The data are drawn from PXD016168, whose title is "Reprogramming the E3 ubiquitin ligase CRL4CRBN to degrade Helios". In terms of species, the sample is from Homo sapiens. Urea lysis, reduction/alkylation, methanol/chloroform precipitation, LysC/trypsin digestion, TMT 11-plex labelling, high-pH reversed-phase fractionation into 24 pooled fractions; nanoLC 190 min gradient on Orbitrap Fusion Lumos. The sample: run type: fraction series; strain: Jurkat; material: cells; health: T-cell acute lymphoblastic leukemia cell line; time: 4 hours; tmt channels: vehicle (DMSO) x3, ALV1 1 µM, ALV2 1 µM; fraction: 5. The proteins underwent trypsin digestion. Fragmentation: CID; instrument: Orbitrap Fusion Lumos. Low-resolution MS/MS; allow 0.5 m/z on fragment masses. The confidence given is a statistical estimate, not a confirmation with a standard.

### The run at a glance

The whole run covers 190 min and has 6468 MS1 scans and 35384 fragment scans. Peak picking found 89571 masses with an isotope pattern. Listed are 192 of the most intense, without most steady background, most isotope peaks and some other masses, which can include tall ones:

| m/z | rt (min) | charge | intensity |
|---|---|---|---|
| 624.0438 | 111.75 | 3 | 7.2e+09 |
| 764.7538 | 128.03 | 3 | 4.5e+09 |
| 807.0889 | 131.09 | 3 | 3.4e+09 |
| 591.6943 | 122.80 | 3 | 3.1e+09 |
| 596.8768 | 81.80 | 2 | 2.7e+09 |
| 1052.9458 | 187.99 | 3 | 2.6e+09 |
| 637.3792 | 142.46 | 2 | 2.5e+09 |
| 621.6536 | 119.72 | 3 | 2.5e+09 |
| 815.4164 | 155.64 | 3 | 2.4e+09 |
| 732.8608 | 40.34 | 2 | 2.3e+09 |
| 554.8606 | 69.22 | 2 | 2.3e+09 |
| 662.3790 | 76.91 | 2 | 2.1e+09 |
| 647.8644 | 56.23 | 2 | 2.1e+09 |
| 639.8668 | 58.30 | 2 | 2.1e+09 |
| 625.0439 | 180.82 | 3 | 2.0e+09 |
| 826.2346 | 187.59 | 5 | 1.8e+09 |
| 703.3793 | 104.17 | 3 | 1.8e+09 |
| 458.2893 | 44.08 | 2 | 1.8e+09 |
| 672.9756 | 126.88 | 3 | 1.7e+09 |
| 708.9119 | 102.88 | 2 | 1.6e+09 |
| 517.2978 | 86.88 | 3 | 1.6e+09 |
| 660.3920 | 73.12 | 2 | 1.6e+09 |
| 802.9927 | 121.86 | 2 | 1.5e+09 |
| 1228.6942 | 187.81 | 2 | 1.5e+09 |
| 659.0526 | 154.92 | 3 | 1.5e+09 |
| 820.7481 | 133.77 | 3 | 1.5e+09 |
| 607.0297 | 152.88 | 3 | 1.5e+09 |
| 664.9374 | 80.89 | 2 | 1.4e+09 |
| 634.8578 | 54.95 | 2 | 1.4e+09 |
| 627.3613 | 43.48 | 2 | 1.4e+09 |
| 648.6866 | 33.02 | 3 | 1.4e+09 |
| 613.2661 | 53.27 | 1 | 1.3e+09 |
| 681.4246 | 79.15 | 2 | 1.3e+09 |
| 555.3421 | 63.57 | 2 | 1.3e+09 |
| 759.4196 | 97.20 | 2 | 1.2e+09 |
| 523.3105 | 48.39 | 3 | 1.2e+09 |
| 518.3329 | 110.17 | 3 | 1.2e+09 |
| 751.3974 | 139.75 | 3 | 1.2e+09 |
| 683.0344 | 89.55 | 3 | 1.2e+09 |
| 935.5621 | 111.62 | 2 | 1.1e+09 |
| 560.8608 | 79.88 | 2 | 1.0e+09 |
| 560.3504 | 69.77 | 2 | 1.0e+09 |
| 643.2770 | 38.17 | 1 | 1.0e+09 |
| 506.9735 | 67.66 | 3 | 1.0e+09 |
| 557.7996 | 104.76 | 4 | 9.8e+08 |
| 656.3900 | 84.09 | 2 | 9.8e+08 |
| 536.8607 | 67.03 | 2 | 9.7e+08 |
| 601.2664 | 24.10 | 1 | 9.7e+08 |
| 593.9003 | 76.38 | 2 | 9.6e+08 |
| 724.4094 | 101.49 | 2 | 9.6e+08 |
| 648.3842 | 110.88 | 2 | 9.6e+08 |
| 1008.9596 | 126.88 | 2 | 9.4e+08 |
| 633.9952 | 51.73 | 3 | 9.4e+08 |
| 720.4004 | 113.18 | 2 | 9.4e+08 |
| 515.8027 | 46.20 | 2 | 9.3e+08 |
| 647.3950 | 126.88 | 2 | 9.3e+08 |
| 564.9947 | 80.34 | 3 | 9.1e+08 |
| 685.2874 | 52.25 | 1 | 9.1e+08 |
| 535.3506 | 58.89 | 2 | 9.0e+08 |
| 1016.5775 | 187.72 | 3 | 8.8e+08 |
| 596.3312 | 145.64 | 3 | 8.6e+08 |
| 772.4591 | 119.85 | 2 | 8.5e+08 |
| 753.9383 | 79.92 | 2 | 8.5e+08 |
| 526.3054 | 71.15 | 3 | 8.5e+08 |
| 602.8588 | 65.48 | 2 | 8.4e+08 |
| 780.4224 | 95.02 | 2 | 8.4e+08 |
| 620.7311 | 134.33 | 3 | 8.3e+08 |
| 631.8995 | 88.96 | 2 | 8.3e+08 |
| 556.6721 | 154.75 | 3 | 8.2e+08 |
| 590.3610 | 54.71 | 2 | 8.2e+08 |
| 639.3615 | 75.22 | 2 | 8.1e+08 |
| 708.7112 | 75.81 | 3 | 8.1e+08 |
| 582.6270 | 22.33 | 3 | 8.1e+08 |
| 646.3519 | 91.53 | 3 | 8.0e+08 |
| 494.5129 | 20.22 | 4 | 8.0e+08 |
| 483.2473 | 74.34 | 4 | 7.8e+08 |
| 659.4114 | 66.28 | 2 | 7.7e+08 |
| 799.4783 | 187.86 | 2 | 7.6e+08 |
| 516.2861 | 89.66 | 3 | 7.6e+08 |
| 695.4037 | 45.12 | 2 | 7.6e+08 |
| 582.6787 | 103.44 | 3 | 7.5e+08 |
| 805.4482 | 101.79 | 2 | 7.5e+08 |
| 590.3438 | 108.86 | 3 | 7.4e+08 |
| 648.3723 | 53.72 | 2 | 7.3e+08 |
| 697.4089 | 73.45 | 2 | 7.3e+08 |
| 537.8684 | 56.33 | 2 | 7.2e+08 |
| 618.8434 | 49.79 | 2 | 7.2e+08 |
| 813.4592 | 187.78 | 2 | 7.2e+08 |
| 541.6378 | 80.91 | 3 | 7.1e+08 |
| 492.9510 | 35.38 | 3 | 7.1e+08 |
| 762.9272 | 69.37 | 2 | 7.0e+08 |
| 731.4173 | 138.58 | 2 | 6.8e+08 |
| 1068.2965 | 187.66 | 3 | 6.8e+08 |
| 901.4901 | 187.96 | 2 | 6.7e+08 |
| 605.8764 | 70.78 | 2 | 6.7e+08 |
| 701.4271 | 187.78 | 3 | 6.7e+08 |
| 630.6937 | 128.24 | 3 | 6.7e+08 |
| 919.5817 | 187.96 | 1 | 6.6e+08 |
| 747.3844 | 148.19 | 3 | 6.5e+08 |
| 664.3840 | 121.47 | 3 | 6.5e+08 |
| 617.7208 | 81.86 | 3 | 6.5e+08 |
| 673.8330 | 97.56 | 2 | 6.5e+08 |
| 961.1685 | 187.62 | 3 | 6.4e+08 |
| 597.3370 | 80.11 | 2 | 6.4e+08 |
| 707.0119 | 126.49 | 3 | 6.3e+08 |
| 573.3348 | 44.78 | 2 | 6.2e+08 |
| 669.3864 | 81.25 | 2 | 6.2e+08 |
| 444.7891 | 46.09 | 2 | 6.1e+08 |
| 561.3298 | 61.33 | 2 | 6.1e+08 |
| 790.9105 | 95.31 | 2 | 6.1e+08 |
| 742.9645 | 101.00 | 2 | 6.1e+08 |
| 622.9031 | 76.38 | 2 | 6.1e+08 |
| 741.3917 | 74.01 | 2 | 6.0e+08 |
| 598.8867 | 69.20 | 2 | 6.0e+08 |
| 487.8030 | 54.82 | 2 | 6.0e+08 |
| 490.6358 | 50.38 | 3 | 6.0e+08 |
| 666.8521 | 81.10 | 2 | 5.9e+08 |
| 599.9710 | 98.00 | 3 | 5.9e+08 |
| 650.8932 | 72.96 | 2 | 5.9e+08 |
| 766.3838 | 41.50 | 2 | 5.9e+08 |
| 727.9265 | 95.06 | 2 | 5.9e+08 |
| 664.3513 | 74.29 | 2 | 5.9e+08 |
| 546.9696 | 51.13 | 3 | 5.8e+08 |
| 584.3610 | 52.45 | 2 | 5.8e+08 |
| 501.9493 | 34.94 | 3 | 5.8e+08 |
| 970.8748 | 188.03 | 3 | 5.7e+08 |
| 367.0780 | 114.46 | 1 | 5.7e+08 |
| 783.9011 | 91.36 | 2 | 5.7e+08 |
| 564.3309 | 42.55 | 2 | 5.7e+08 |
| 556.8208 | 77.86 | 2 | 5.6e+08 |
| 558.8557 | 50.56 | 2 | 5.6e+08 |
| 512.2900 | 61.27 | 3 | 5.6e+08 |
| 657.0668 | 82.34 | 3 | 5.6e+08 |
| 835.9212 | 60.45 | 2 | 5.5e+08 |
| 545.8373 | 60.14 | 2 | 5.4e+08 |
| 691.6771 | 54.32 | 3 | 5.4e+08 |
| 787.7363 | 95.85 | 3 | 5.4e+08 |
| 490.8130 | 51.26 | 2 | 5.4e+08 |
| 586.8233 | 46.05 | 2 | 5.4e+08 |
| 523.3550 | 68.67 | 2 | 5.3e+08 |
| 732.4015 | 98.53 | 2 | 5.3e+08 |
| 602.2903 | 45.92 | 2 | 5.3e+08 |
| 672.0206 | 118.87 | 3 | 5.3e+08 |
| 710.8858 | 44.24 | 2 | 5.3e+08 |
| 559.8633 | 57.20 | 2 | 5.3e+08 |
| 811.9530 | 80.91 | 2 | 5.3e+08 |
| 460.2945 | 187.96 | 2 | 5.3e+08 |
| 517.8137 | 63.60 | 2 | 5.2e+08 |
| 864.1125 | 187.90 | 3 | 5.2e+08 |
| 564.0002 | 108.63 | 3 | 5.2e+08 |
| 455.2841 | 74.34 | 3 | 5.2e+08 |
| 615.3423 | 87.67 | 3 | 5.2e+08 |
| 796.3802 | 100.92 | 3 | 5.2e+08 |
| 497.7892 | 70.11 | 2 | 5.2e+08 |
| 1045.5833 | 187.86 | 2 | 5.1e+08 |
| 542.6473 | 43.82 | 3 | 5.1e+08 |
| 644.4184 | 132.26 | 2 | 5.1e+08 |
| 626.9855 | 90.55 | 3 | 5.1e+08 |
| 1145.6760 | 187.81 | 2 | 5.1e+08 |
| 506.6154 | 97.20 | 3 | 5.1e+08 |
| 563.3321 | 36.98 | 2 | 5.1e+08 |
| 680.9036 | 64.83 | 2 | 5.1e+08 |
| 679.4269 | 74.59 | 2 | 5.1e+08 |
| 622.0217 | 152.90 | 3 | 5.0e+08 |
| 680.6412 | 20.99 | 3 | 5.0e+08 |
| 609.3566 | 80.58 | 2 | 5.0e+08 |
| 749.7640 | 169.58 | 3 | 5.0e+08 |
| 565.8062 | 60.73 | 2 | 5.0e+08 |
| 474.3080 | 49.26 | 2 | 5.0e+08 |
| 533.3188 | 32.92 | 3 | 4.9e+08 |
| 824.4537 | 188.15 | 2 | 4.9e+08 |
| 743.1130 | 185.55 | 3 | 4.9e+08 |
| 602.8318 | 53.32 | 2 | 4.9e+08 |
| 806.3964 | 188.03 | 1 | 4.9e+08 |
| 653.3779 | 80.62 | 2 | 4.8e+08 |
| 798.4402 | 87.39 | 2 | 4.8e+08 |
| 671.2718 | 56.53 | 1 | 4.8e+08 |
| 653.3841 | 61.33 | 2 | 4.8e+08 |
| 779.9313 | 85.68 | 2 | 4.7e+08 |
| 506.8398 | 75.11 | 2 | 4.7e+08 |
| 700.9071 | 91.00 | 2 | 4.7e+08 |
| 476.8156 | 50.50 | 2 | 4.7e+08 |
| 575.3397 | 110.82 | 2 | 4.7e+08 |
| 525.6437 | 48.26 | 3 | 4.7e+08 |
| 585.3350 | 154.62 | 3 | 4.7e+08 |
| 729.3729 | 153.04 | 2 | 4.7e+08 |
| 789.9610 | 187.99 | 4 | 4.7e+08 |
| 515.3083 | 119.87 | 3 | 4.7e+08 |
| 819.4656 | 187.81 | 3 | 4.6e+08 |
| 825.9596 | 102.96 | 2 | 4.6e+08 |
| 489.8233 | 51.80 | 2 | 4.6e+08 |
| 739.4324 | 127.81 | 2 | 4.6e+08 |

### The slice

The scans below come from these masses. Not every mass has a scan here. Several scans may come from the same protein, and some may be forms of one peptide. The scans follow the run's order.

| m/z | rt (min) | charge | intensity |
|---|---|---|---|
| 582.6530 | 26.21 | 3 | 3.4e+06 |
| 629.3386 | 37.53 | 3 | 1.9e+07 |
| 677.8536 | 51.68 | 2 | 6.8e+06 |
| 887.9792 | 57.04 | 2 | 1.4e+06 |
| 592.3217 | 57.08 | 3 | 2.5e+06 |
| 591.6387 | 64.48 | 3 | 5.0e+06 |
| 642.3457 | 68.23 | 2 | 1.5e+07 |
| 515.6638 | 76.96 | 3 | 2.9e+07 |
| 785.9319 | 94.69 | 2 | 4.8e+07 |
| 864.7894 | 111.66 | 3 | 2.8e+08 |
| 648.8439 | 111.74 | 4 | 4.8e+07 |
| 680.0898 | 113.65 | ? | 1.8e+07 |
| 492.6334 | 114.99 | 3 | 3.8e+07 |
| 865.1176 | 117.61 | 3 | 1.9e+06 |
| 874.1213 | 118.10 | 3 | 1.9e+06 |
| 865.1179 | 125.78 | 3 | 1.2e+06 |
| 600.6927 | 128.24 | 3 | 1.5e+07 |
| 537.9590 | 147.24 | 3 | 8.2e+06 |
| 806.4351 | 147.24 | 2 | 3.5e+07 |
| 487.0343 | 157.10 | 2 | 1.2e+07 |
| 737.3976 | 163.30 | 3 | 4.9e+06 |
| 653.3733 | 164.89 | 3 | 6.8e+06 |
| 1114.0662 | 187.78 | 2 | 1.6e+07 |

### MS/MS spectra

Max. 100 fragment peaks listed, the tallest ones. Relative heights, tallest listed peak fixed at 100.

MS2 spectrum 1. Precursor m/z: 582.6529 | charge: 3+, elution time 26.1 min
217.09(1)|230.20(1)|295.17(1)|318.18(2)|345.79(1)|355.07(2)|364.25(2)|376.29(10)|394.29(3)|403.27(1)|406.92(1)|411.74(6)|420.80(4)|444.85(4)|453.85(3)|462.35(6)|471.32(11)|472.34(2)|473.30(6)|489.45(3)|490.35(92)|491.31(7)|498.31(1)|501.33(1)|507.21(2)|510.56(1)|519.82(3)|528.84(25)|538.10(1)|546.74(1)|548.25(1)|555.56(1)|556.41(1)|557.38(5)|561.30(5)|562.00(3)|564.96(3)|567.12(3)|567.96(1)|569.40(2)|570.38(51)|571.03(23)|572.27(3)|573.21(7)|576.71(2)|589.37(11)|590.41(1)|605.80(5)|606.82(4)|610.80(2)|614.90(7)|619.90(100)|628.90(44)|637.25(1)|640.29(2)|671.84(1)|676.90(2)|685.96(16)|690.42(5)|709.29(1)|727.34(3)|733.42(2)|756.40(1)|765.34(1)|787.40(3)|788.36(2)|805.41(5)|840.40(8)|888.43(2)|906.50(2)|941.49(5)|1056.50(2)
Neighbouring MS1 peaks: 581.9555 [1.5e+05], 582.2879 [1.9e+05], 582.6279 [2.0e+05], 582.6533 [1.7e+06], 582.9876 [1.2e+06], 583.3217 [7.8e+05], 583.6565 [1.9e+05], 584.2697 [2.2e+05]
Call: (tmt)-HSDASLTDTVNK(tmt)
Match probability: 99%
Could also be: nothing close
Source protein: Protein TASOR (TASOR, Q9UK61)
Peak assignments:
m/z 376.29: y1+
m/z 411.74: b6-H2O++
m/z 420.80: b6++
m/z 444.85: y6-H2O++
m/z 453.85: y6++
m/z 462.35: b7-H2O++
m/z 471.32: b7++
m/z 473.30: y2-NH3+
m/z 490.35: y2+
m/z 491.31: y2+ iso1
m/z 519.82: b8-H2O++
m/z 528.84: b8++
m/z 570.38: b9-H2O++
m/z 589.37: y3+
m/z 590.41: y3+ iso1
m/z 619.90: b10-H2O++
m/z 628.90: b10++
m/z 676.90: b11-H2O++
m/z 685.96: b11++
m/z 727.34: b5+
m/z 787.40: y5-H2O+
m/z 788.36: y5-H2O+ iso1
m/z 805.41: y5+
m/z 840.40: b6+
m/z 906.50: y6+
m/z 941.49: b7+

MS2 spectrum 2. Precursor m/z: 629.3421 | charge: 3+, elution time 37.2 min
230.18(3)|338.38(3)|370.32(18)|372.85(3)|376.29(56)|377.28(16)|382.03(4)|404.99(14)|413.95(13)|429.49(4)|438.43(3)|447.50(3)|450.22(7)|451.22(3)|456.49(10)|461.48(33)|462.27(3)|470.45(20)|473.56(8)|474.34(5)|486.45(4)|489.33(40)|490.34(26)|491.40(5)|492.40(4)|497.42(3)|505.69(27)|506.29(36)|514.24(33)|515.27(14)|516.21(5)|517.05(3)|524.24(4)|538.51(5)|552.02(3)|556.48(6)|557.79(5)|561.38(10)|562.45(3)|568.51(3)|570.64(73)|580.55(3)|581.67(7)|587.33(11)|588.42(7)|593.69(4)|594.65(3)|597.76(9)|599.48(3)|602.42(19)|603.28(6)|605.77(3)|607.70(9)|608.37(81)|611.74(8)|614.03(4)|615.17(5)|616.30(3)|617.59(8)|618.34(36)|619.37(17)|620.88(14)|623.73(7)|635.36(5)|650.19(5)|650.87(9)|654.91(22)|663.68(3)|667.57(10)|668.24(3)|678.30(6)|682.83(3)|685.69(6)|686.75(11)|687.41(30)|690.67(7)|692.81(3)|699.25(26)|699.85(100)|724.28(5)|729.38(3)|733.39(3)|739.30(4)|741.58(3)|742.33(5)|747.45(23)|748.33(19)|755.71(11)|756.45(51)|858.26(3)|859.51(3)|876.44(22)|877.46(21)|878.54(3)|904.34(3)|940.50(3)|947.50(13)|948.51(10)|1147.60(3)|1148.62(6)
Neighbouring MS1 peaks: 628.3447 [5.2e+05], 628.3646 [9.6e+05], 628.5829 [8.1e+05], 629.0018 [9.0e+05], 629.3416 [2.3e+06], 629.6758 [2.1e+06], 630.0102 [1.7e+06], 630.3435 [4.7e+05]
Call: (tmt)-M(ox)HPQSLAEEEIK(tmt)
Match probability: 99%
Could also be: nothing close
Source protein: Isoform 8 of MYND-type zinc finger-containing chromatin reader ZMYND8 (ZMYND8, Q9ULU4-8) (or a close relative)
Peak assignments:
m/z 370.32: b4++
m/z 376.29: y1+
m/z 413.95: b5++
m/z 461.48: b6-H2O++
m/z 470.45: b6++
m/z 489.33: y2+
m/z 505.69: b7++
m/z 514.24: b2+
m/z 515.27: b2+ iso1
m/z 561.38: b8-H2O++
m/z 570.64: b8++
m/z 618.34: y3+
m/z 619.37: y3+ iso1
m/z 686.75: y10++
m/z 699.25: b10++
m/z 729.38: y4-H2O+
m/z 739.30: b4+
m/z 747.45: y4+
m/z 755.71: y11++ or b11++
m/z 876.44: y5+
m/z 947.50: y6+
m/z 1147.60: y8+

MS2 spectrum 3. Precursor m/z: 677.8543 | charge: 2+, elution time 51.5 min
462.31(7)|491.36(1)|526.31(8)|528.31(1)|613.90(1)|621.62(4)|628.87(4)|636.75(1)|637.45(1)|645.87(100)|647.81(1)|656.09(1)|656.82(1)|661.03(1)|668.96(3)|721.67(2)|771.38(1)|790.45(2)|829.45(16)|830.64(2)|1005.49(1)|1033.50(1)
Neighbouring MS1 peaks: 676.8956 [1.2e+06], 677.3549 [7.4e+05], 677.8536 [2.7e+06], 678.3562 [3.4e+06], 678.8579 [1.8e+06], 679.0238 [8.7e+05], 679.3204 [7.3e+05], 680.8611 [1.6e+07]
Call: (tmt)-GQISVDGFM(ox)R
Match probability: 90%
Could also be: nothing close
Source protein: 1-phosphatidylinositol 4,5-bisphosphate phosphodiesterase beta-1 (PLCB1, Q9NQ66)
Peak assignments:
m/z 526.31: y4+
m/z 668.96: p-H2O++
m/z 829.45: b6+
m/z 830.64: b6+ iso1

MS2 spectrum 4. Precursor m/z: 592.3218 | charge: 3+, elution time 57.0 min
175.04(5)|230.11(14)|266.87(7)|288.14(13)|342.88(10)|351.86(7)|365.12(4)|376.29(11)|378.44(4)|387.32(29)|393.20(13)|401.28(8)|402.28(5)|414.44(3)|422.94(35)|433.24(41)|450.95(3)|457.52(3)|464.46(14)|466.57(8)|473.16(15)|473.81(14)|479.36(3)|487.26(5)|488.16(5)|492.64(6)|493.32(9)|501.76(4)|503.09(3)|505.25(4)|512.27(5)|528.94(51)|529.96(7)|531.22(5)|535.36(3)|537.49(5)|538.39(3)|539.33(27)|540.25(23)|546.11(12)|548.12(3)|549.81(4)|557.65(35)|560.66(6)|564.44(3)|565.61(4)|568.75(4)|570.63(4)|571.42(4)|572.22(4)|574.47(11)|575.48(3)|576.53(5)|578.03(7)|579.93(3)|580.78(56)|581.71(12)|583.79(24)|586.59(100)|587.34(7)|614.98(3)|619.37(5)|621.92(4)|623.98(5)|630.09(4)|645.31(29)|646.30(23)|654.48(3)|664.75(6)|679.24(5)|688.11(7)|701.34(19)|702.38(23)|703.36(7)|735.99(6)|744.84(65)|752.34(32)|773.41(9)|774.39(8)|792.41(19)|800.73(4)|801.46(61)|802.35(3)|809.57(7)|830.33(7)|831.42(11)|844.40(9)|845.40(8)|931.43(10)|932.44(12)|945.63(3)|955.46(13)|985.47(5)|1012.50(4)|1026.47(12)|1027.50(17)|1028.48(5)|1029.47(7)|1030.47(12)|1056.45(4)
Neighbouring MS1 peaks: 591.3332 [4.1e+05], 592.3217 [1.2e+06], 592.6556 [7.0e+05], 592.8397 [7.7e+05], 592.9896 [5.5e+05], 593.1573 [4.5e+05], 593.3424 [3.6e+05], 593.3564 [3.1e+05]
Call: (tmt)-VSASQAATEDGQLLR
Match probability: 99%
Could also be: nothing close
Source protein: Talin-1 (TLN1, Q9Y490)
Peak assignments:
m/z 175.04: y1+
m/z 288.14: y2+
m/z 387.32: b6++
m/z 401.28: y3+
m/z 422.94: b7++
m/z 464.46: b8-H2O++
m/z 466.57: y8++
m/z 473.16: b8++
m/z 487.26: b3+
m/z 501.76: y9++
m/z 512.27: y4-NH3+
m/z 528.94: b9-H2O++
m/z 586.59: p-H2O+++
m/z 645.31: y12++
m/z 701.34: y6+
m/z 702.38: b5+
m/z 703.36: b5+ iso1
m/z 744.84: b13++
m/z 773.41: b6+
m/z 830.33: y7+
m/z 844.40: b7+
m/z 931.43: y8+

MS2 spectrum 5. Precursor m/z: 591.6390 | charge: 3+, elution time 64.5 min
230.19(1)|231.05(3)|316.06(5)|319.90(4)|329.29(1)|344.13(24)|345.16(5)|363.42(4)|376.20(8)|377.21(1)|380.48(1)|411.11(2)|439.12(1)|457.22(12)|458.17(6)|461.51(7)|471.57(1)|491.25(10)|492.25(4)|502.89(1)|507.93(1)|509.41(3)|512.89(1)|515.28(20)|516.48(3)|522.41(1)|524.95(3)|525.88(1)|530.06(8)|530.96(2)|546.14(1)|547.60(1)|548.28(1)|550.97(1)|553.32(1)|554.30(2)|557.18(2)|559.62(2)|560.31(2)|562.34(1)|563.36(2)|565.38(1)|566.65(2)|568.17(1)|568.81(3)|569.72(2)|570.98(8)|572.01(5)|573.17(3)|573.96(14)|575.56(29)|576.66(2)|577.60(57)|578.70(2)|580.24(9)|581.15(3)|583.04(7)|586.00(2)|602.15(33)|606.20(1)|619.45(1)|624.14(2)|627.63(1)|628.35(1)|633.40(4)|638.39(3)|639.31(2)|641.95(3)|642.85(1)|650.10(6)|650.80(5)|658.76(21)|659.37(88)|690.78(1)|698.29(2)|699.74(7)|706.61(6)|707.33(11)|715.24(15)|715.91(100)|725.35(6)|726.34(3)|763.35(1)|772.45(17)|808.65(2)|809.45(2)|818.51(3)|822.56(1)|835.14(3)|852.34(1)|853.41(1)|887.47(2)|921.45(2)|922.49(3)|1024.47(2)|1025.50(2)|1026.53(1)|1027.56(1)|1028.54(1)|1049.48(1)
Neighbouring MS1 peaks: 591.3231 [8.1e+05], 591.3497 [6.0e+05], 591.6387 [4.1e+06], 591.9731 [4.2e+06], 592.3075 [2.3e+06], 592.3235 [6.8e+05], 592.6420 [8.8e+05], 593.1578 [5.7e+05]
Call: DDILNGSHPVSFDK(tmt)
Match probability: 99%
Could also be: nothing close
Source protein: Talin-1 (TLN1, Q9Y490)
Peak assignments:
m/z 231.05: b2+
m/z 316.06: a3+
m/z 344.13: b3+
m/z 376.20: y1+
m/z 377.21: y1+ iso1
m/z 457.22: b4+
m/z 491.25: y2+
m/z 492.25: y2+ iso1
m/z 515.28: y12+++
m/z 524.95: b10++
m/z 602.15: y9++
m/z 638.39: y3+
m/z 639.31: y3+ iso1
m/z 641.95: b12++
m/z 658.76: y10++
m/z 707.33: y4-H2O+
m/z 715.24: b7+
m/z 725.35: y4+
m/z 726.34: y4+ iso1

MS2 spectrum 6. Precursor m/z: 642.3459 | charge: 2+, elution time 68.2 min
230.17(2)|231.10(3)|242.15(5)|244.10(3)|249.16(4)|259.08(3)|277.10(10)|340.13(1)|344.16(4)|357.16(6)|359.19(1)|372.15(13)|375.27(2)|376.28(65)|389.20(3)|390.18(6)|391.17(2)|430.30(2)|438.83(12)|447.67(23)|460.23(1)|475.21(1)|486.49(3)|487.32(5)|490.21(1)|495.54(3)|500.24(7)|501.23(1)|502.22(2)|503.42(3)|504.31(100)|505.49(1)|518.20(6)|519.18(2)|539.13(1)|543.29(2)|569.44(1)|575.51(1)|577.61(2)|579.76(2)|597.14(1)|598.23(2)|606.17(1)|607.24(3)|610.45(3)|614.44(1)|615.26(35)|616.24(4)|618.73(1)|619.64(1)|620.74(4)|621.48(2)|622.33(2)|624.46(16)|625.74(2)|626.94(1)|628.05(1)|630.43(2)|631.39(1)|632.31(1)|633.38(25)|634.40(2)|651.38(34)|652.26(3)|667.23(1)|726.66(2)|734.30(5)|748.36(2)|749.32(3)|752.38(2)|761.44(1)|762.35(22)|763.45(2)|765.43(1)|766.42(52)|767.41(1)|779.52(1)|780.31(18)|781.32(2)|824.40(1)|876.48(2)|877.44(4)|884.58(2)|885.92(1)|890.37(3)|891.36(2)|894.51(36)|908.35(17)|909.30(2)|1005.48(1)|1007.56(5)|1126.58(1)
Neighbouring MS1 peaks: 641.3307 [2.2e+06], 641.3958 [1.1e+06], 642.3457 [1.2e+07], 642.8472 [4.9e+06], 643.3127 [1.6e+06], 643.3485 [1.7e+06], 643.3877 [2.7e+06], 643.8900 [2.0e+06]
Call: EFIQDFQK(tmt)
Match probability: 99%
Could also be: nothing close
Source protein: GTPase-activating protein and VPS9 domain-containing protein 1 (GAPVD1, Q14C86)
Peak assignments:
m/z 249.16: a2+
m/z 259.08: b2-H2O+
m/z 277.10: b2+
m/z 372.15: b3-H2O+
m/z 376.28: y1+
m/z 390.18: b3+
m/z 391.17: b3+ iso1
m/z 438.83: y5-H2O++
m/z 447.67: y5++
m/z 487.32: y2-NH3+
m/z 500.24: b4-H2O+
m/z 504.31: y2+
m/z 505.49: y2+ iso1
m/z 518.20: b4+
m/z 519.18: b4+ iso1
m/z 615.26: b5-H2O+
m/z 651.38: y3+
m/z 652.26: y3+ iso1
m/z 749.32: y4-NH3+
m/z 752.38: a6+
m/z 762.35: b6-H2O+
m/z 766.42: y4+
m/z 767.41: y4+ iso1
m/z 780.31: b6+
m/z 781.32: b6+ iso1
m/z 877.44: y5-NH3+
m/z 890.37: b7-H2O+
m/z 894.51: y5+
m/z 908.35: b7+
m/z 909.30: b7+ iso1
m/z 1007.56: y6+

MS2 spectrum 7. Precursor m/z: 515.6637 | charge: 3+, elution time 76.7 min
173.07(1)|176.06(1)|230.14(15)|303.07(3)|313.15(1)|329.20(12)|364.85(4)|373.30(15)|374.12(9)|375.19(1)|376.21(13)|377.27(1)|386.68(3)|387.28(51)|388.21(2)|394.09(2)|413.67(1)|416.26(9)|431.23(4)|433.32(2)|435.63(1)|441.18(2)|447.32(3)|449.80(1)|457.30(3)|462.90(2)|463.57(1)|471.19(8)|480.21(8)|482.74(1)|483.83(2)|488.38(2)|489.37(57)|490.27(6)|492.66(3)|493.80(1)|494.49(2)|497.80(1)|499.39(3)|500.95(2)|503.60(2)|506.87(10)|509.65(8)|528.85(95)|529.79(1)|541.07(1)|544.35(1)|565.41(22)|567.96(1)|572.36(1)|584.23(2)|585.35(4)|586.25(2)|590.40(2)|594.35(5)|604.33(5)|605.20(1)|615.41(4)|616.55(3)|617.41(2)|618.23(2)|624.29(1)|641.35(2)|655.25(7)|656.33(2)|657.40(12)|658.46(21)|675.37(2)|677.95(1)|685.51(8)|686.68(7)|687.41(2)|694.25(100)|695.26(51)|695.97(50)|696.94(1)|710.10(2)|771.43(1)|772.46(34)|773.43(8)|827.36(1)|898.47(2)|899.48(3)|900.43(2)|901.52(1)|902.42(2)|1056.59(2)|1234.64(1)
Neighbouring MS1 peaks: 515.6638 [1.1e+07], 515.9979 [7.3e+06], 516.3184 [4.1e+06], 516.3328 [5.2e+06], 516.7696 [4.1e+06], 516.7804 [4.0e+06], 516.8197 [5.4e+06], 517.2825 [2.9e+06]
Call: (tmt)-WK(tmt)PADLK(tmt)
Match probability: 90%
Could also be: nothing close
Source protein: 3-hydroxyisobutyryl-CoA hydrolase, mitochondrial (HIBCH, Q6NVY1)
Peak assignments:
m/z 329.20: y4-H2O++
m/z 376.21: y1+
m/z 377.27: y1+ iso1
m/z 386.68: y5++
m/z 416.26: b1+
m/z 471.19: b4++
m/z 489.37: y2+
m/z 490.27: y2+ iso1
m/z 509.65: p-H2O+++
m/z 528.85: b5++
m/z 565.41: y6++
m/z 585.35: b6++
m/z 604.33: y3+
m/z 605.20: y3+ iso1
m/z 657.40: y4-H2O+
m/z 658.46: y4-NH3+
m/z 772.46: y5+

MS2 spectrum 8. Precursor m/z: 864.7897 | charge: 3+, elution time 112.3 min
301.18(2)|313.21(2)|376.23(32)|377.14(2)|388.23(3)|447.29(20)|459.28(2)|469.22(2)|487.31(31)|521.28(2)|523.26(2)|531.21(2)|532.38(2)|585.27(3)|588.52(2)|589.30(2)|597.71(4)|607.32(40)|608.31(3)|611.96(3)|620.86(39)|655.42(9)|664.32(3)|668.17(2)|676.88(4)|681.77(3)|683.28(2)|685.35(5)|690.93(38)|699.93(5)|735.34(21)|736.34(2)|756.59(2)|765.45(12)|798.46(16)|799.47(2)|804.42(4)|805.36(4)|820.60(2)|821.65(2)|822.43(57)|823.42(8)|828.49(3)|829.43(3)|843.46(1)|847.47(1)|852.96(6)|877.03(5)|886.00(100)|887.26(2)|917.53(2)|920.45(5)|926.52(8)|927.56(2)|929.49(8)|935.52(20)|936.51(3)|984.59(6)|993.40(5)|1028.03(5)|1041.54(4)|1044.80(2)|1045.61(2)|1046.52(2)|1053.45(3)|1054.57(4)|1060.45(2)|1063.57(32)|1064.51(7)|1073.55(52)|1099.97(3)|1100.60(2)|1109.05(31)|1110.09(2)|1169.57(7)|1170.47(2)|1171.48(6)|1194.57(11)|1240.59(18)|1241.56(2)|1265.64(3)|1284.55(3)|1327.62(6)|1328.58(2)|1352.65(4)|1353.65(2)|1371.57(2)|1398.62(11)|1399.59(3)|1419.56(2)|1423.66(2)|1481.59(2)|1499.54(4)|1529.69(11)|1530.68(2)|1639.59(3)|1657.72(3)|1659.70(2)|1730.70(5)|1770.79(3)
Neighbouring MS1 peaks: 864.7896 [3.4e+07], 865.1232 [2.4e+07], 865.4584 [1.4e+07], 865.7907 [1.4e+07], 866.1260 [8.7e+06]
Call: (tmt)-ASVPTIQDQASAMQLSQC(cam)AK(tmt)
Match probability: 99%
Could also be: nothing close
Source protein: Talin-1 (TLN1, Q9Y490)
Peak assignments:
m/z 301.18: b1+
m/z 376.23: y1+
m/z 377.14: y1+ iso1
m/z 388.23: b2+
m/z 447.29: y2+
m/z 487.31: b3+
m/z 532.38: y7++
m/z 607.32: y3+
m/z 608.31: y3+ iso1
m/z 611.96: b10-H2O++
m/z 620.86: b10++
m/z 655.42: b11-H2O++
m/z 664.32: b11++
m/z 676.88: y10++
m/z 685.35: b5+
m/z 690.93: b12-H2O++
m/z 699.93: b12++
m/z 735.34: y4+
m/z 736.34: y4+ iso1
m/z 765.45: b13++
m/z 798.46: b6+
m/z 799.47: b6+ iso1
m/z 804.42: y5-H2O+
m/z 805.36: y5-NH3+
m/z 822.43: y5+
m/z 823.42: y5+ iso1
m/z 829.43: b14++
m/z 877.03: b15-H2O++
m/z 886.00: b15++
m/z 920.45: b16-H2O++
m/z 926.52: b7+
m/z 927.56: b7+ iso1
m/z 929.49: b16++
m/z 935.52: y6+
m/z 936.51: y6+ iso1
m/z 984.59: b17-H2O++
m/z 993.40: b17++
m/z 1041.54: b8+
m/z 1045.61: y7-H2O+
m/z 1053.45: y17++
m/z 1063.57: y7+
m/z 1073.55: b18++
m/z 1099.97: b19-H2O++
m/z 1109.05: b19++
m/z 1169.57: b9+
m/z 1170.47: b9+ iso1
m/z 1194.57: y8+
m/z 1240.59: b10+
m/z 1241.56: b10+ iso1
m/z 1265.64: y9+
m/z 1327.62: b11+
m/z 1328.58: b11+ iso1
m/z 1352.65: y10+
m/z 1353.65: y10+ iso1
m/z 1398.62: b12+
m/z 1399.59: b12+ iso1
m/z 1423.66: y11+
m/z 1529.69: b13+
m/z 1530.68: b13+ iso1
m/z 1657.72: b14+
m/z 1770.79: b15+

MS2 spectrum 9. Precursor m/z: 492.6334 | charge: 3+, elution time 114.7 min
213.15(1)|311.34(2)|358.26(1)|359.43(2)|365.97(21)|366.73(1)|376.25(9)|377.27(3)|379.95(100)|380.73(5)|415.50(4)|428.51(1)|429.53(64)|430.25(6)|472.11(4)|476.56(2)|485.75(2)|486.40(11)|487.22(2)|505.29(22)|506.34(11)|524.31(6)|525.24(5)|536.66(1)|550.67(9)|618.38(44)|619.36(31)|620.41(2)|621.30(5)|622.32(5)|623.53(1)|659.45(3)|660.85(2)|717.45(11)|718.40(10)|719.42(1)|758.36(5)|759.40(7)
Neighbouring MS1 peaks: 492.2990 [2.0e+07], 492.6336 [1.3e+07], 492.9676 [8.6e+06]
Call: (tmt)-ELRETLEK(tmt)
Match probability: 90%
Could also be: (tmt)-FFPHVLEK(tmt) with an M+1 precursor, probability 5%
Source protein: Dachshund homolog 1 (DACH1, Q9UI36)
Peak assignments (top candidate):
m/z 376.25: y1+
m/z 377.27: y1+ iso1
m/z 429.53: b5++
m/z 472.11: b2+
m/z 486.40: b6++
m/z 505.29: y2+
m/z 550.67: b7++ or y7-H2O++
m/z 618.38: y3+

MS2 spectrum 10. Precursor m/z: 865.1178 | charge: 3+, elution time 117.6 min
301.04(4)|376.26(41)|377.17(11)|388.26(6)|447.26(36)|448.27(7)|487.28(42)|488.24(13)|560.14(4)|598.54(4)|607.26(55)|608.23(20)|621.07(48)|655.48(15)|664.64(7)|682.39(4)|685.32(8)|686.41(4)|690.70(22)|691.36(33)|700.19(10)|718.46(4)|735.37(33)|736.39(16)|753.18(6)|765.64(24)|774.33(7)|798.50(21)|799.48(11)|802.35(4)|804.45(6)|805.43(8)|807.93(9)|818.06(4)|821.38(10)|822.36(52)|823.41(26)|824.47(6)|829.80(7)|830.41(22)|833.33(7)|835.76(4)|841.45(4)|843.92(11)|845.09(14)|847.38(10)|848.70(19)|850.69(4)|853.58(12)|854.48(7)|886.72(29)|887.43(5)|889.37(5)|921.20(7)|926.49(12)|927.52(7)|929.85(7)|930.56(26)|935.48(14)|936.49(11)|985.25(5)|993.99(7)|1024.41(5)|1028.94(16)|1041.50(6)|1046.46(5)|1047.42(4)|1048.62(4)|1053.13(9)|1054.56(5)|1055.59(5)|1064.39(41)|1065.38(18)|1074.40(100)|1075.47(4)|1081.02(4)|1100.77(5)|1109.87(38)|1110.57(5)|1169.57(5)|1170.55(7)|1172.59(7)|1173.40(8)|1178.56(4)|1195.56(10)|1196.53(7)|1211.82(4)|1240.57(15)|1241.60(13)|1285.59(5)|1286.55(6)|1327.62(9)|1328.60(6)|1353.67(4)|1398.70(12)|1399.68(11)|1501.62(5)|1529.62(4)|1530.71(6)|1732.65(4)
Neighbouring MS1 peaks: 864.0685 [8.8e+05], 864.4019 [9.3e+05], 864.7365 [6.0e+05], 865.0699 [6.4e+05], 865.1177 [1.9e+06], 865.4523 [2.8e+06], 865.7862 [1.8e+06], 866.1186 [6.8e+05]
Relative to scan 8, the neutral mass is about 0.98 Da heavier. Shared peaks include that scan's b13++, b16++, y1+, y2+, y3+, y4+, y5+ and y6+.
Call: (tmt)-ASVPTIQDQASAMQ(deam)LSQC(cam)AK(tmt)
Match probability: 98%
Could also be: nothing close
Source protein: Talin-1 (TLN1, Q9Y490)
Peak assignments:
m/z 301.04: b1+
m/z 376.26: y1+
m/z 377.17: y1+ iso1
m/z 388.26: b2+
m/z 447.26: y2+
m/z 448.27: y2+ iso1
m/z 487.28: b3+
m/z 488.24: b3+ iso1
m/z 607.26: y3+
m/z 608.23: y3+ iso1
m/z 621.07: b10++
m/z 655.48: b11-H2O++
m/z 685.32: b5+
m/z 686.41: b5+ iso1
m/z 700.19: b12++
m/z 735.37: y4+
m/z 736.39: y4+ iso1
m/z 765.64: b13++
m/z 798.50: b6+
m/z 799.48: b6+ iso1
m/z 804.45: y5-H2O+
m/z 805.43: y5-NH3+
m/z 821.38: b14-H2O++ or b14-NH3++
m/z 822.36: y5+
m/z 823.41: y5+ iso1
m/z 830.41: b14++
m/z 886.72: b15++
m/z 926.49: b7+
m/z 927.52: b7+ iso1
m/z 929.85: b16++
m/z 935.48: y6+
m/z 993.99: b17++
m/z 1041.50: b8+
m/z 1046.46: y7-H2O+
m/z 1064.39: y7+
m/z 1065.38: y7+ iso1
m/z 1074.40: b18++
m/z 1109.87: b19++
m/z 1169.57: b9+
m/z 1178.56: y8-NH3+
m/z 1195.56: y8+
m/z 1196.53: y8+ iso1
m/z 1240.57: b10+
m/z 1241.60: b10+ iso1
m/z 1327.62: b11+
m/z 1328.60: b11+ iso1
m/z 1353.67: y10+
m/z 1398.70: b12+
m/z 1399.68: b12+ iso1
m/z 1529.62: b13+

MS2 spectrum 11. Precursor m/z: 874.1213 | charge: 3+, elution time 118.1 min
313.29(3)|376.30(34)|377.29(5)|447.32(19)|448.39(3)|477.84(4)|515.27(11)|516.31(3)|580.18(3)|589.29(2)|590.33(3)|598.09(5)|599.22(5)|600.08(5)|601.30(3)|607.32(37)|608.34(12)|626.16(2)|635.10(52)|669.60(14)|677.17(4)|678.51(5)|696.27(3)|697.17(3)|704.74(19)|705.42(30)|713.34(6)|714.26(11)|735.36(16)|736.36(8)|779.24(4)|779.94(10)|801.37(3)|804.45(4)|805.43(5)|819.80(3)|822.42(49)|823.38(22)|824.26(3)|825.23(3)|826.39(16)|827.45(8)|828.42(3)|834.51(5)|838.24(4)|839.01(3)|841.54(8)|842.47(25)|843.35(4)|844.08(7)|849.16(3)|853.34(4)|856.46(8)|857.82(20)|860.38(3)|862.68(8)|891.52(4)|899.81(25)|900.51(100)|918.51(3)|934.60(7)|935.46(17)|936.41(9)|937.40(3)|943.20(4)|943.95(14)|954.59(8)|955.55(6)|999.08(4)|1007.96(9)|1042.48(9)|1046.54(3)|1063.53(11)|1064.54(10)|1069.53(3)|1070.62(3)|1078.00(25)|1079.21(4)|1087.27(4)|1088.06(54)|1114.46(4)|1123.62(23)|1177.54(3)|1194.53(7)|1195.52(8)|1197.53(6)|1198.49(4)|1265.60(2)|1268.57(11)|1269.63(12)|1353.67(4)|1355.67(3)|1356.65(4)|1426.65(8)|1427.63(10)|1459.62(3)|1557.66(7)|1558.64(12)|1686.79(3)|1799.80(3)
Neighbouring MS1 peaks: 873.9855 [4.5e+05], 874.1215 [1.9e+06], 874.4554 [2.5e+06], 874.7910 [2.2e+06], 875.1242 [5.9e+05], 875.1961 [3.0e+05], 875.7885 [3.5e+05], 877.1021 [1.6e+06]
Against scan 8, this peptide measures about 27.99 Da heavier. Recurring here: that scan's y2+, y3+, y4+, y5+, y6+, y7+, y8+ and y9+. Shifted by that mass: that scan's b3+ to 515.27, b5+ to 713.34, b6+ to 826.39, b8+ to 1069.53, b9+ to 1197.53.
Call: (tmt)-AS(fo)VPTIQDQASAMQLSQC(cam)AK(tmt)
Match probability: 80%
Could also be: (tmt)-ASVPT(fo)IQDQASAMQLSQC(cam)AK(tmt), probability 5%
Source protein: Talin-1 (TLN1, Q9Y490)
Peak assignments (top candidate):
m/z 376.30: y1+
m/z 377.29: y1+ iso1
m/z 447.32: y2+
m/z 448.39: y2+ iso1
m/z 515.27: b3+
m/z 516.31: b3+ iso1
m/z 589.29: y3-H2O+
m/z 590.33: y3-NH3+
m/z 607.32: y3+
m/z 608.34: y3+ iso1
m/z 635.10: b10++
m/z 669.60: b11-H2O++
m/z 678.51: b11++
m/z 713.34: b5+
m/z 714.26: b12++
m/z 735.36: y4+
m/z 736.36: y4+ iso1
m/z 804.45: y5-H2O+
m/z 805.43: y5-NH3+
m/z 822.42: y5+
m/z 823.38: y5+ iso1
m/z 826.39: b6+
m/z 827.45: b6+ iso1
m/z 899.81: b15++
m/z 918.51: y6-NH3+
m/z 935.46: y6+
m/z 936.41: y6+ iso1
m/z 943.95: b16++
m/z 954.59: y15++ or b7+
m/z 1007.96: b17++
m/z 1046.54: y7-NH3+
m/z 1063.53: y7+
m/z 1064.54: y7+ iso1
m/z 1069.53: b8+
m/z 1070.62: b8+ iso1
m/z 1177.54: y8-NH3+
m/z 1194.53: y8+
m/z 1197.53: b9+
m/z 1198.49: b9+ iso1
m/z 1265.60: y9+
m/z 1268.57: b10+
m/z 1355.67: b11+
m/z 1426.65: b12+
m/z 1557.66: b13+

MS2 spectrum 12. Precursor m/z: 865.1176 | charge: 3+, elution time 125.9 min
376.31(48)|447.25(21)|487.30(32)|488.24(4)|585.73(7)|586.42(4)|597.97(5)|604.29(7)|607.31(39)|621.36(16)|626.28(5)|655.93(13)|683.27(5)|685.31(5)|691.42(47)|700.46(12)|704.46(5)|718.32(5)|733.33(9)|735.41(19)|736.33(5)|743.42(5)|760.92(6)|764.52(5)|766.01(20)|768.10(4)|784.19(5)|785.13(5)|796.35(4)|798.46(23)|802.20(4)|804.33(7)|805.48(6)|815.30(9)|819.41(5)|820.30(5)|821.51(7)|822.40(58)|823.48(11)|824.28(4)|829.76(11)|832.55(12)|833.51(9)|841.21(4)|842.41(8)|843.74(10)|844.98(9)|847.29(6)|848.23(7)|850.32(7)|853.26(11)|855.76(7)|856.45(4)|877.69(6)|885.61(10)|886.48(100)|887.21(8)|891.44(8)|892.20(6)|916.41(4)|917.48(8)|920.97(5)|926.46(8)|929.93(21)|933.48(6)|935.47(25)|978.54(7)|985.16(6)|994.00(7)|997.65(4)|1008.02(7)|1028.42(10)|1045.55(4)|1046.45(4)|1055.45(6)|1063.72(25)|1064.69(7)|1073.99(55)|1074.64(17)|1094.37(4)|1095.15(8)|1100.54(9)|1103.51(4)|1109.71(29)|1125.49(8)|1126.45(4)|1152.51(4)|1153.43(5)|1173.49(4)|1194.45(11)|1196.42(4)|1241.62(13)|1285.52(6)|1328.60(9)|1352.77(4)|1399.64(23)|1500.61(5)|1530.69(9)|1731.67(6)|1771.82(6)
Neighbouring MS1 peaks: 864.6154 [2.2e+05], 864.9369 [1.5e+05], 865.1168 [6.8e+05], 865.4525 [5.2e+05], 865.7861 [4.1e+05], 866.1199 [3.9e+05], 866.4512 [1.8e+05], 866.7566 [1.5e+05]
Same precursor as scan 10, but 8 min later. A modification may sit on another residue here, which would move the fragments between the two sites. The peaks in common include scan 10's b18++, b19++, y1+, y2+, y3+, y4+, y5+ and y6+.
Call: (tmt)-ASVPTIQDQ(deam)ASAMQLSQC(cam)AK(tmt)
Match probability: 75%
Could also be: (tmt)-ASVPTIQ(deam)DQASAMQLSQC(cam)AK(tmt), probability 20%
Source protein: Talin-1 (TLN1, Q9Y490)
Peak assignments (top candidate):
m/z 376.31: y1+
m/z 447.25: y2+
m/z 487.30: b3+
m/z 488.24: b3+ iso1
m/z 607.31: y3+
m/z 621.36: b10++
m/z 655.93: b11-H2O++
m/z 685.31: b5+
m/z 691.42: b12-H2O++
m/z 700.46: b12++
m/z 718.32: y4-NH3+
m/z 735.41: y4+
m/z 736.33: y4+ iso1
m/z 766.01: b13++
m/z 798.46: b6+
m/z 804.33: y5-H2O+
m/z 822.40: y5+
m/z 823.48: y5+ iso1
m/z 829.76: b14++
m/z 886.48: b15++
m/z 917.48: y6-H2O+
m/z 920.97: b16-H2O++
m/z 926.46: b7+
m/z 929.93: b16++
m/z 935.47: y6+
m/z 994.00: b17++
m/z 1063.72: y7+
m/z 1064.69: y7+ iso1
m/z 1073.99: b18++
m/z 1100.54: b19-H2O++
m/z 1103.51: y18++
m/z 1109.71: b19++
m/z 1152.51: b9-H2O+
m/z 1194.45: y8+
m/z 1241.62: b10+
m/z 1328.60: b11+
m/z 1352.77: y10+
m/z 1399.64: b12+
m/z 1530.69: b13+
m/z 1771.82: b15+

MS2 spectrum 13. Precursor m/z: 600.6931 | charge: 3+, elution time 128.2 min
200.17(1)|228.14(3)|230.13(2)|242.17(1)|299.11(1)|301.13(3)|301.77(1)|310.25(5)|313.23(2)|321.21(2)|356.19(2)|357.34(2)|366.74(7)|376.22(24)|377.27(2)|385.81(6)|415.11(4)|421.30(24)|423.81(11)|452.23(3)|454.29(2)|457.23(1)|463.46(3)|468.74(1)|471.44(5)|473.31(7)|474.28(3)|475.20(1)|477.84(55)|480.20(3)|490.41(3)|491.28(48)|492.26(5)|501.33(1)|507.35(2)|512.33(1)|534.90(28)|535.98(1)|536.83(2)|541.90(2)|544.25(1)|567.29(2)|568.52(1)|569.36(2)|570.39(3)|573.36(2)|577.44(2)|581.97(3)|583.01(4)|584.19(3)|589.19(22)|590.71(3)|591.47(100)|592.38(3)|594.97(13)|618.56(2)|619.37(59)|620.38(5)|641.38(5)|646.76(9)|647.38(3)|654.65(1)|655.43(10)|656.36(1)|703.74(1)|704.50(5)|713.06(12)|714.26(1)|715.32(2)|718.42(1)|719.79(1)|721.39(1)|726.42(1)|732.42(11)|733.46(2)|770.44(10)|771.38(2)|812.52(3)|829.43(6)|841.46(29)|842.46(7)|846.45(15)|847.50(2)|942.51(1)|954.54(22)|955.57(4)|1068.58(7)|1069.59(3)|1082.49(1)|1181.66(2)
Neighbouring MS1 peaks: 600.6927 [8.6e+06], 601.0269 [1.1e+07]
Call: (tmt)-VQIAEAINLQDK(tmt)
Match probability: 99%
Could also be: nothing close
Source protein: GTPase-activating protein and VPS9 domain-containing protein 1 (GAPVD1, Q14C86)
Peak assignments:
m/z 310.25: y3++
m/z 366.74: y4++
m/z 376.22: y1+
m/z 377.27: y1+ iso1
m/z 421.30: b6++
m/z 423.81: y5++
m/z 473.31: y2-H2O+
m/z 477.84: b7++
m/z 480.20: y6++
m/z 491.28: y2+
m/z 492.26: y2+ iso1
m/z 534.90: b8++
m/z 570.39: b3+
m/z 591.47: b9++
m/z 594.97: p-H2O+++
m/z 619.37: y3+
m/z 620.38: y3+ iso1
m/z 641.38: b4+
m/z 646.76: b10-H2O++ or b10-NH3++
m/z 655.43: b10++
m/z 713.06: b11++
m/z 732.42: y4+
m/z 733.46: y4+ iso1
m/z 770.44: b5+
m/z 771.38: b5+ iso1
m/z 829.43: y5-NH3+
m/z 841.46: b6+
m/z 842.46: b6+ iso1
m/z 846.45: y5+
m/z 847.50: y5+ iso1
m/z 954.54: b7+
m/z 955.57: b7+ iso1
m/z 1068.58: b8+
m/z 1069.59: b8+ iso1
m/z 1181.66: b9+

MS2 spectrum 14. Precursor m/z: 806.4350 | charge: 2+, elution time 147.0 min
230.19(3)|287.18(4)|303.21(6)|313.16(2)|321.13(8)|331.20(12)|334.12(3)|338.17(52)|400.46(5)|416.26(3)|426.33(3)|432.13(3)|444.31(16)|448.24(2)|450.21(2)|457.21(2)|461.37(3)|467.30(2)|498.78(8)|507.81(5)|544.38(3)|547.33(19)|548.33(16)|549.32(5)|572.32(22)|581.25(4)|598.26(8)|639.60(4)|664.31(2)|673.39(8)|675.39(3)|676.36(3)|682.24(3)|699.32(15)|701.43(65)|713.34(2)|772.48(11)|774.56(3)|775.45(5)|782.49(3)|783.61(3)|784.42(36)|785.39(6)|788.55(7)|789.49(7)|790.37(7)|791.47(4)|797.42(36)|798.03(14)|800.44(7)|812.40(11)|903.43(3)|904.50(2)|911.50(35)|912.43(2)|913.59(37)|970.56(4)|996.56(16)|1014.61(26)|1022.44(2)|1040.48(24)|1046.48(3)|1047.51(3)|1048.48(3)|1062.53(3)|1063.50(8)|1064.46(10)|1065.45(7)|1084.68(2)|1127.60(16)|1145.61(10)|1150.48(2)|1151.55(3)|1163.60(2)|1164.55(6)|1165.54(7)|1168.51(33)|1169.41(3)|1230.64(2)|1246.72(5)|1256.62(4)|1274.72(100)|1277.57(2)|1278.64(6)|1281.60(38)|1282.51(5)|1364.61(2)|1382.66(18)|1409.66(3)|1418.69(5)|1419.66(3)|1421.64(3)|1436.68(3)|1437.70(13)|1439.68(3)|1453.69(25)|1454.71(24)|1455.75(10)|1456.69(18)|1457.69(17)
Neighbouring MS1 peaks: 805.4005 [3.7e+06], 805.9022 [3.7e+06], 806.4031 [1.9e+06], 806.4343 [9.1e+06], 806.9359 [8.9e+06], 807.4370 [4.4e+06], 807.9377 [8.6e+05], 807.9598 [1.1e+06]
Call: (tmt)-TLQEVLTMEYR
Match probability: 99%
Could also be: nothing close
Source protein: 3-hydroxyisobutyryl-CoA hydrolase, mitochondrial (HIBCH, Q6NVY1)
Peak assignments:
m/z 303.21: a1+
m/z 321.13: y2-NH3+
m/z 331.20: b1+
m/z 338.17: y2+
m/z 416.26: a2+
m/z 426.33: b2-H2O+
m/z 444.31: b2+
m/z 450.21: y3-NH3+
m/z 467.30: y3+
m/z 544.38: a3+
m/z 572.32: b3+
m/z 581.25: y4-NH3+
m/z 598.26: y4+
m/z 673.39: a4+
m/z 682.24: y5-NH3+
m/z 699.32: y5+
m/z 701.43: b4+
m/z 772.48: a5+
m/z 782.49: b5-H2O+
m/z 797.42: p-H2O++
m/z 800.44: b5+
m/z 812.40: y6+
m/z 911.50: y7+
m/z 912.43: y7+ iso1
m/z 913.59: b6+
m/z 996.56: b7-H2O+
m/z 1014.61: b7+
m/z 1022.44: y8-H2O+
m/z 1040.48: y8+
m/z 1127.60: b8-H2O+
m/z 1145.61: b8+
m/z 1150.48: y9-H2O+
m/z 1151.55: y9-NH3+
m/z 1168.51: y9+
m/z 1169.41: y9+ iso1
m/z 1246.72: a9+
m/z 1256.62: b9-H2O+
m/z 1274.72: b9+
m/z 1281.60: y10+
m/z 1282.51: y10+ iso1
m/z 1437.70: b10+

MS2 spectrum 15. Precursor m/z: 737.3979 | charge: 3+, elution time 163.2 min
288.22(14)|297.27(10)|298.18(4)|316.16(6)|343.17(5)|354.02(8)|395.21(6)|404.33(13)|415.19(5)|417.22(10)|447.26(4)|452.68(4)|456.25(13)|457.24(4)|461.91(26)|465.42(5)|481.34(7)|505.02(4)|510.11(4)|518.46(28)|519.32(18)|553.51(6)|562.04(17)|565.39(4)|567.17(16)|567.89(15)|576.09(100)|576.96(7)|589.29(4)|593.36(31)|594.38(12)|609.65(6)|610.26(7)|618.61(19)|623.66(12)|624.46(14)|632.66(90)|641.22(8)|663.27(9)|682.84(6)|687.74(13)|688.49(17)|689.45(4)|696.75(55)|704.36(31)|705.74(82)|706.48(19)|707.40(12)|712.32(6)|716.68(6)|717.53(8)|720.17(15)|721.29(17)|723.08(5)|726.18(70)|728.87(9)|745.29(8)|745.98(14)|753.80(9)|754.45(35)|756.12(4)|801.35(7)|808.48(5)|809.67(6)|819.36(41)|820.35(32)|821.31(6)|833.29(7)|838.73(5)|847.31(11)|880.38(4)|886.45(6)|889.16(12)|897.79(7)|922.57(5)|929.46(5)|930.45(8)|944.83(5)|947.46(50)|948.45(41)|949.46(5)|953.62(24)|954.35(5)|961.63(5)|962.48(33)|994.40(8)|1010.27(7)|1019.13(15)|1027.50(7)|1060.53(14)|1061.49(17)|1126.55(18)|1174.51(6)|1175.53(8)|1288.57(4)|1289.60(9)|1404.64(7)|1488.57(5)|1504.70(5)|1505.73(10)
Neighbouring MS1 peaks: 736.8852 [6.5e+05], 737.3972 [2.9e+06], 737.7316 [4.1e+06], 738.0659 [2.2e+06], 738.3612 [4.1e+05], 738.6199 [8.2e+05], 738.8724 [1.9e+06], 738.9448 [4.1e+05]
Call: (tmt)-LLHITDNNLQDWTEIR
Match probability: 99%
Could also be: nothing close
Source protein: Tubulin-specific chaperone cofactor E-like protein (TBCEL, Q5QJ74)
Peak assignments:
m/z 288.22: y2+
m/z 297.27: b3++
m/z 343.17: b1+
m/z 404.33: b5++
m/z 417.22: y3+
m/z 456.25: b2+
m/z 457.24: b2+ iso1
m/z 461.91: b6++
m/z 565.39: a3+
m/z 576.09: b8++
m/z 593.36: b3+
m/z 594.38: b3+ iso1
m/z 632.66: b9++
m/z 688.49: b4-H2O+
m/z 689.45: b4-H2O+ iso1
m/z 696.75: b10++
m/z 704.36: y5+
m/z 706.48: b4+
m/z 753.80: b11++
m/z 801.35: y6-H2O+
m/z 819.36: y6+
m/z 847.31: b12++
m/z 922.57: b6+
m/z 929.46: y7-H2O+
m/z 930.45: y7-NH3+
m/z 947.46: y7+
m/z 962.48: b14++
m/z 1060.53: y8+
m/z 1174.51: y9+
m/z 1288.57: y10+
m/z 1504.70: y12+

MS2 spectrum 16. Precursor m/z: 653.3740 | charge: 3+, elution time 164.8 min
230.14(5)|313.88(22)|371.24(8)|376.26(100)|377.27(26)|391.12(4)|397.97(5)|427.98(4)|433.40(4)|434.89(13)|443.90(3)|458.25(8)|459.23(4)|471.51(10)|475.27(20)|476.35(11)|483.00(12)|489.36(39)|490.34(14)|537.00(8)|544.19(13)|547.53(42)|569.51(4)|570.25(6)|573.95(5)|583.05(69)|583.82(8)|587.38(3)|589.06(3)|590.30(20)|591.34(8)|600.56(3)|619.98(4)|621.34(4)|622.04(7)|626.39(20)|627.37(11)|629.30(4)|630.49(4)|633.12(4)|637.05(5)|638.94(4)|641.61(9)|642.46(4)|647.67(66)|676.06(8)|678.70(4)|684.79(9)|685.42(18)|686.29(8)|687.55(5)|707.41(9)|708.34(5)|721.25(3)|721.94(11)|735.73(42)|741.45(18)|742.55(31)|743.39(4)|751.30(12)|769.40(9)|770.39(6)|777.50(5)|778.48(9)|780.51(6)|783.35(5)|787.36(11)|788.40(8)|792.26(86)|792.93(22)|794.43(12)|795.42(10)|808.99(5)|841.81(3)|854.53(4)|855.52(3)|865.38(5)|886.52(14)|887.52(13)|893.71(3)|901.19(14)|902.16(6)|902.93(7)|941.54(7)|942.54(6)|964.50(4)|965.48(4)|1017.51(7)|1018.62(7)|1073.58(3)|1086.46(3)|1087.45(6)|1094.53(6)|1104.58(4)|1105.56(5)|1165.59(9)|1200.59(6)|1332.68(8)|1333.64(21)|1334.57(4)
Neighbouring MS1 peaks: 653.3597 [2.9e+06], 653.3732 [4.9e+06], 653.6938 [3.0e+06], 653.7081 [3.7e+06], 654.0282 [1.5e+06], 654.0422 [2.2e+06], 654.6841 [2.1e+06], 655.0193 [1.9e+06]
Call: (tmt)-LDVETVMSIDHLK(tmt)
Match probability: 99%
Could also be: nothing close
Source protein: Protein TASOR (TASOR, Q9UK61)
Peak assignments:
m/z 313.88: y3++
m/z 371.24: y4++
m/z 376.26: y1+
m/z 377.27: y1+ iso1
m/z 434.89: b6-H2O++
m/z 443.90: b6++
m/z 458.25: b2+
m/z 471.51: y6++
m/z 489.36: y2+
m/z 490.34: y2+ iso1
m/z 537.00: y7++
m/z 626.39: y3+
m/z 637.05: y9++
m/z 647.67: p-H2O+++
m/z 735.73: b11++
m/z 741.45: y4+
m/z 751.30: y11++
m/z 769.40: b5-H2O+
m/z 787.36: b5+
m/z 792.26: b12++
m/z 854.53: y5+
m/z 886.52: b6+
m/z 941.54: y6+
m/z 1017.51: b7+
m/z 1104.58: b8+
m/z 1332.68: b10+

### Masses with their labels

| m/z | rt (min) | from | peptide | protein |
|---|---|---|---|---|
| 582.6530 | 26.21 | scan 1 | (tmt)-HSDASLTDTVNK(tmt) | TASOR |
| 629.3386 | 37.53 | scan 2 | (tmt)-M(ox)HPQSLAEEEIK(tmt) | ZMYND8 (or a close relative) |
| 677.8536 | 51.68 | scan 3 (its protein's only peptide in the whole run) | (tmt)-GQISVDGFM(ox)R | PLCB1 (rests on one peptide) |
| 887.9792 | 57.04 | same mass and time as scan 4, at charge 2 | (tmt)-VSASQAATEDGQLLR | TLN1 |
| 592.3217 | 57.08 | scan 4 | (tmt)-VSASQAATEDGQLLR | TLN1 |
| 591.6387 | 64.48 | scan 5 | DDILNGSHPVSFDK(tmt) | TLN1 |
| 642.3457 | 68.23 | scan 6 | EFIQDFQK(tmt) | GAPVD1 |
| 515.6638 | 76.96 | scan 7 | (tmt)-WK(tmt)PADLK(tmt) | HIBCH |
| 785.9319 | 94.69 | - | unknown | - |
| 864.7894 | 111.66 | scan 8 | (tmt)-ASVPTIQDQASAMQLSQC(cam)AK(tmt) | TLN1 |
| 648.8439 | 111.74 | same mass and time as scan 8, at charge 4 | (tmt)-ASVPTIQDQASAMQLSQC(cam)AK(tmt) | TLN1 |
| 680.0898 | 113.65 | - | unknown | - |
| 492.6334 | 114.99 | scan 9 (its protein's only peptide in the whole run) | (tmt)-ELRETLEK(tmt) | DACH1 (rests on one peptide) |
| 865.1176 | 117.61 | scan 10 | (tmt)-ASVPTIQDQASAMQ(deam)LSQC(cam)AK(tmt) | TLN1 |
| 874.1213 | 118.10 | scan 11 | (tmt)-AS(fo)VPTIQDQASAMQLSQC(cam)AK(tmt) (site uncertain) | TLN1 |
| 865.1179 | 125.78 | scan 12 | (tmt)-ASVPTIQDQ(deam)ASAMQLSQC(cam)AK(tmt) (site uncertain) | TLN1 |
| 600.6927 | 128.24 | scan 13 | (tmt)-VQIAEAINLQDK(tmt) | GAPVD1 |
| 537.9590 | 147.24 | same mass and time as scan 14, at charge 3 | (tmt)-TLQEVLTMEYR | HIBCH |
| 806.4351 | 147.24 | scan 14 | (tmt)-TLQEVLTMEYR | HIBCH |
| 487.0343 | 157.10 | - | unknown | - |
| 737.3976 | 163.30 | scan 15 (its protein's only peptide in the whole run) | (tmt)-LLHITDNNLQDWTEIR | TBCEL (rests on one peptide) |
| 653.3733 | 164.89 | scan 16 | (tmt)-LDVETVMSIDHLK(tmt) | TASOR |
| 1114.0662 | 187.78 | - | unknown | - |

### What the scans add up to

- Scans 1 and 16: 2 peptides of Protein TASOR (TASOR, Q9UK61). These scans cover residues 391-403 and 784-795 of its 1670 residues.
- Scans 4, 5, 8, 10, 11 and 12: 3 peptides of Talin-1 (TLN1, Q9Y490). These scans cover residues 221-234, 751-765 and 1006-1025 of its 2541 residues.
- Scans 6 and 13: 2 peptides of GTPase-activating protein and VPS9 domain-containing protein 1 (GAPVD1, Q14C86). These scans cover residues 1164-1175 and 1267-1274 of its 1478 residues.
- Scans 7 and 14: 2 peptides of 3-hydroxyisobutyryl-CoA hydrolase, mitochondrial (HIBCH, Q6NVY1). These scans cover residues 321-331 and 359-365 of its 386 residues.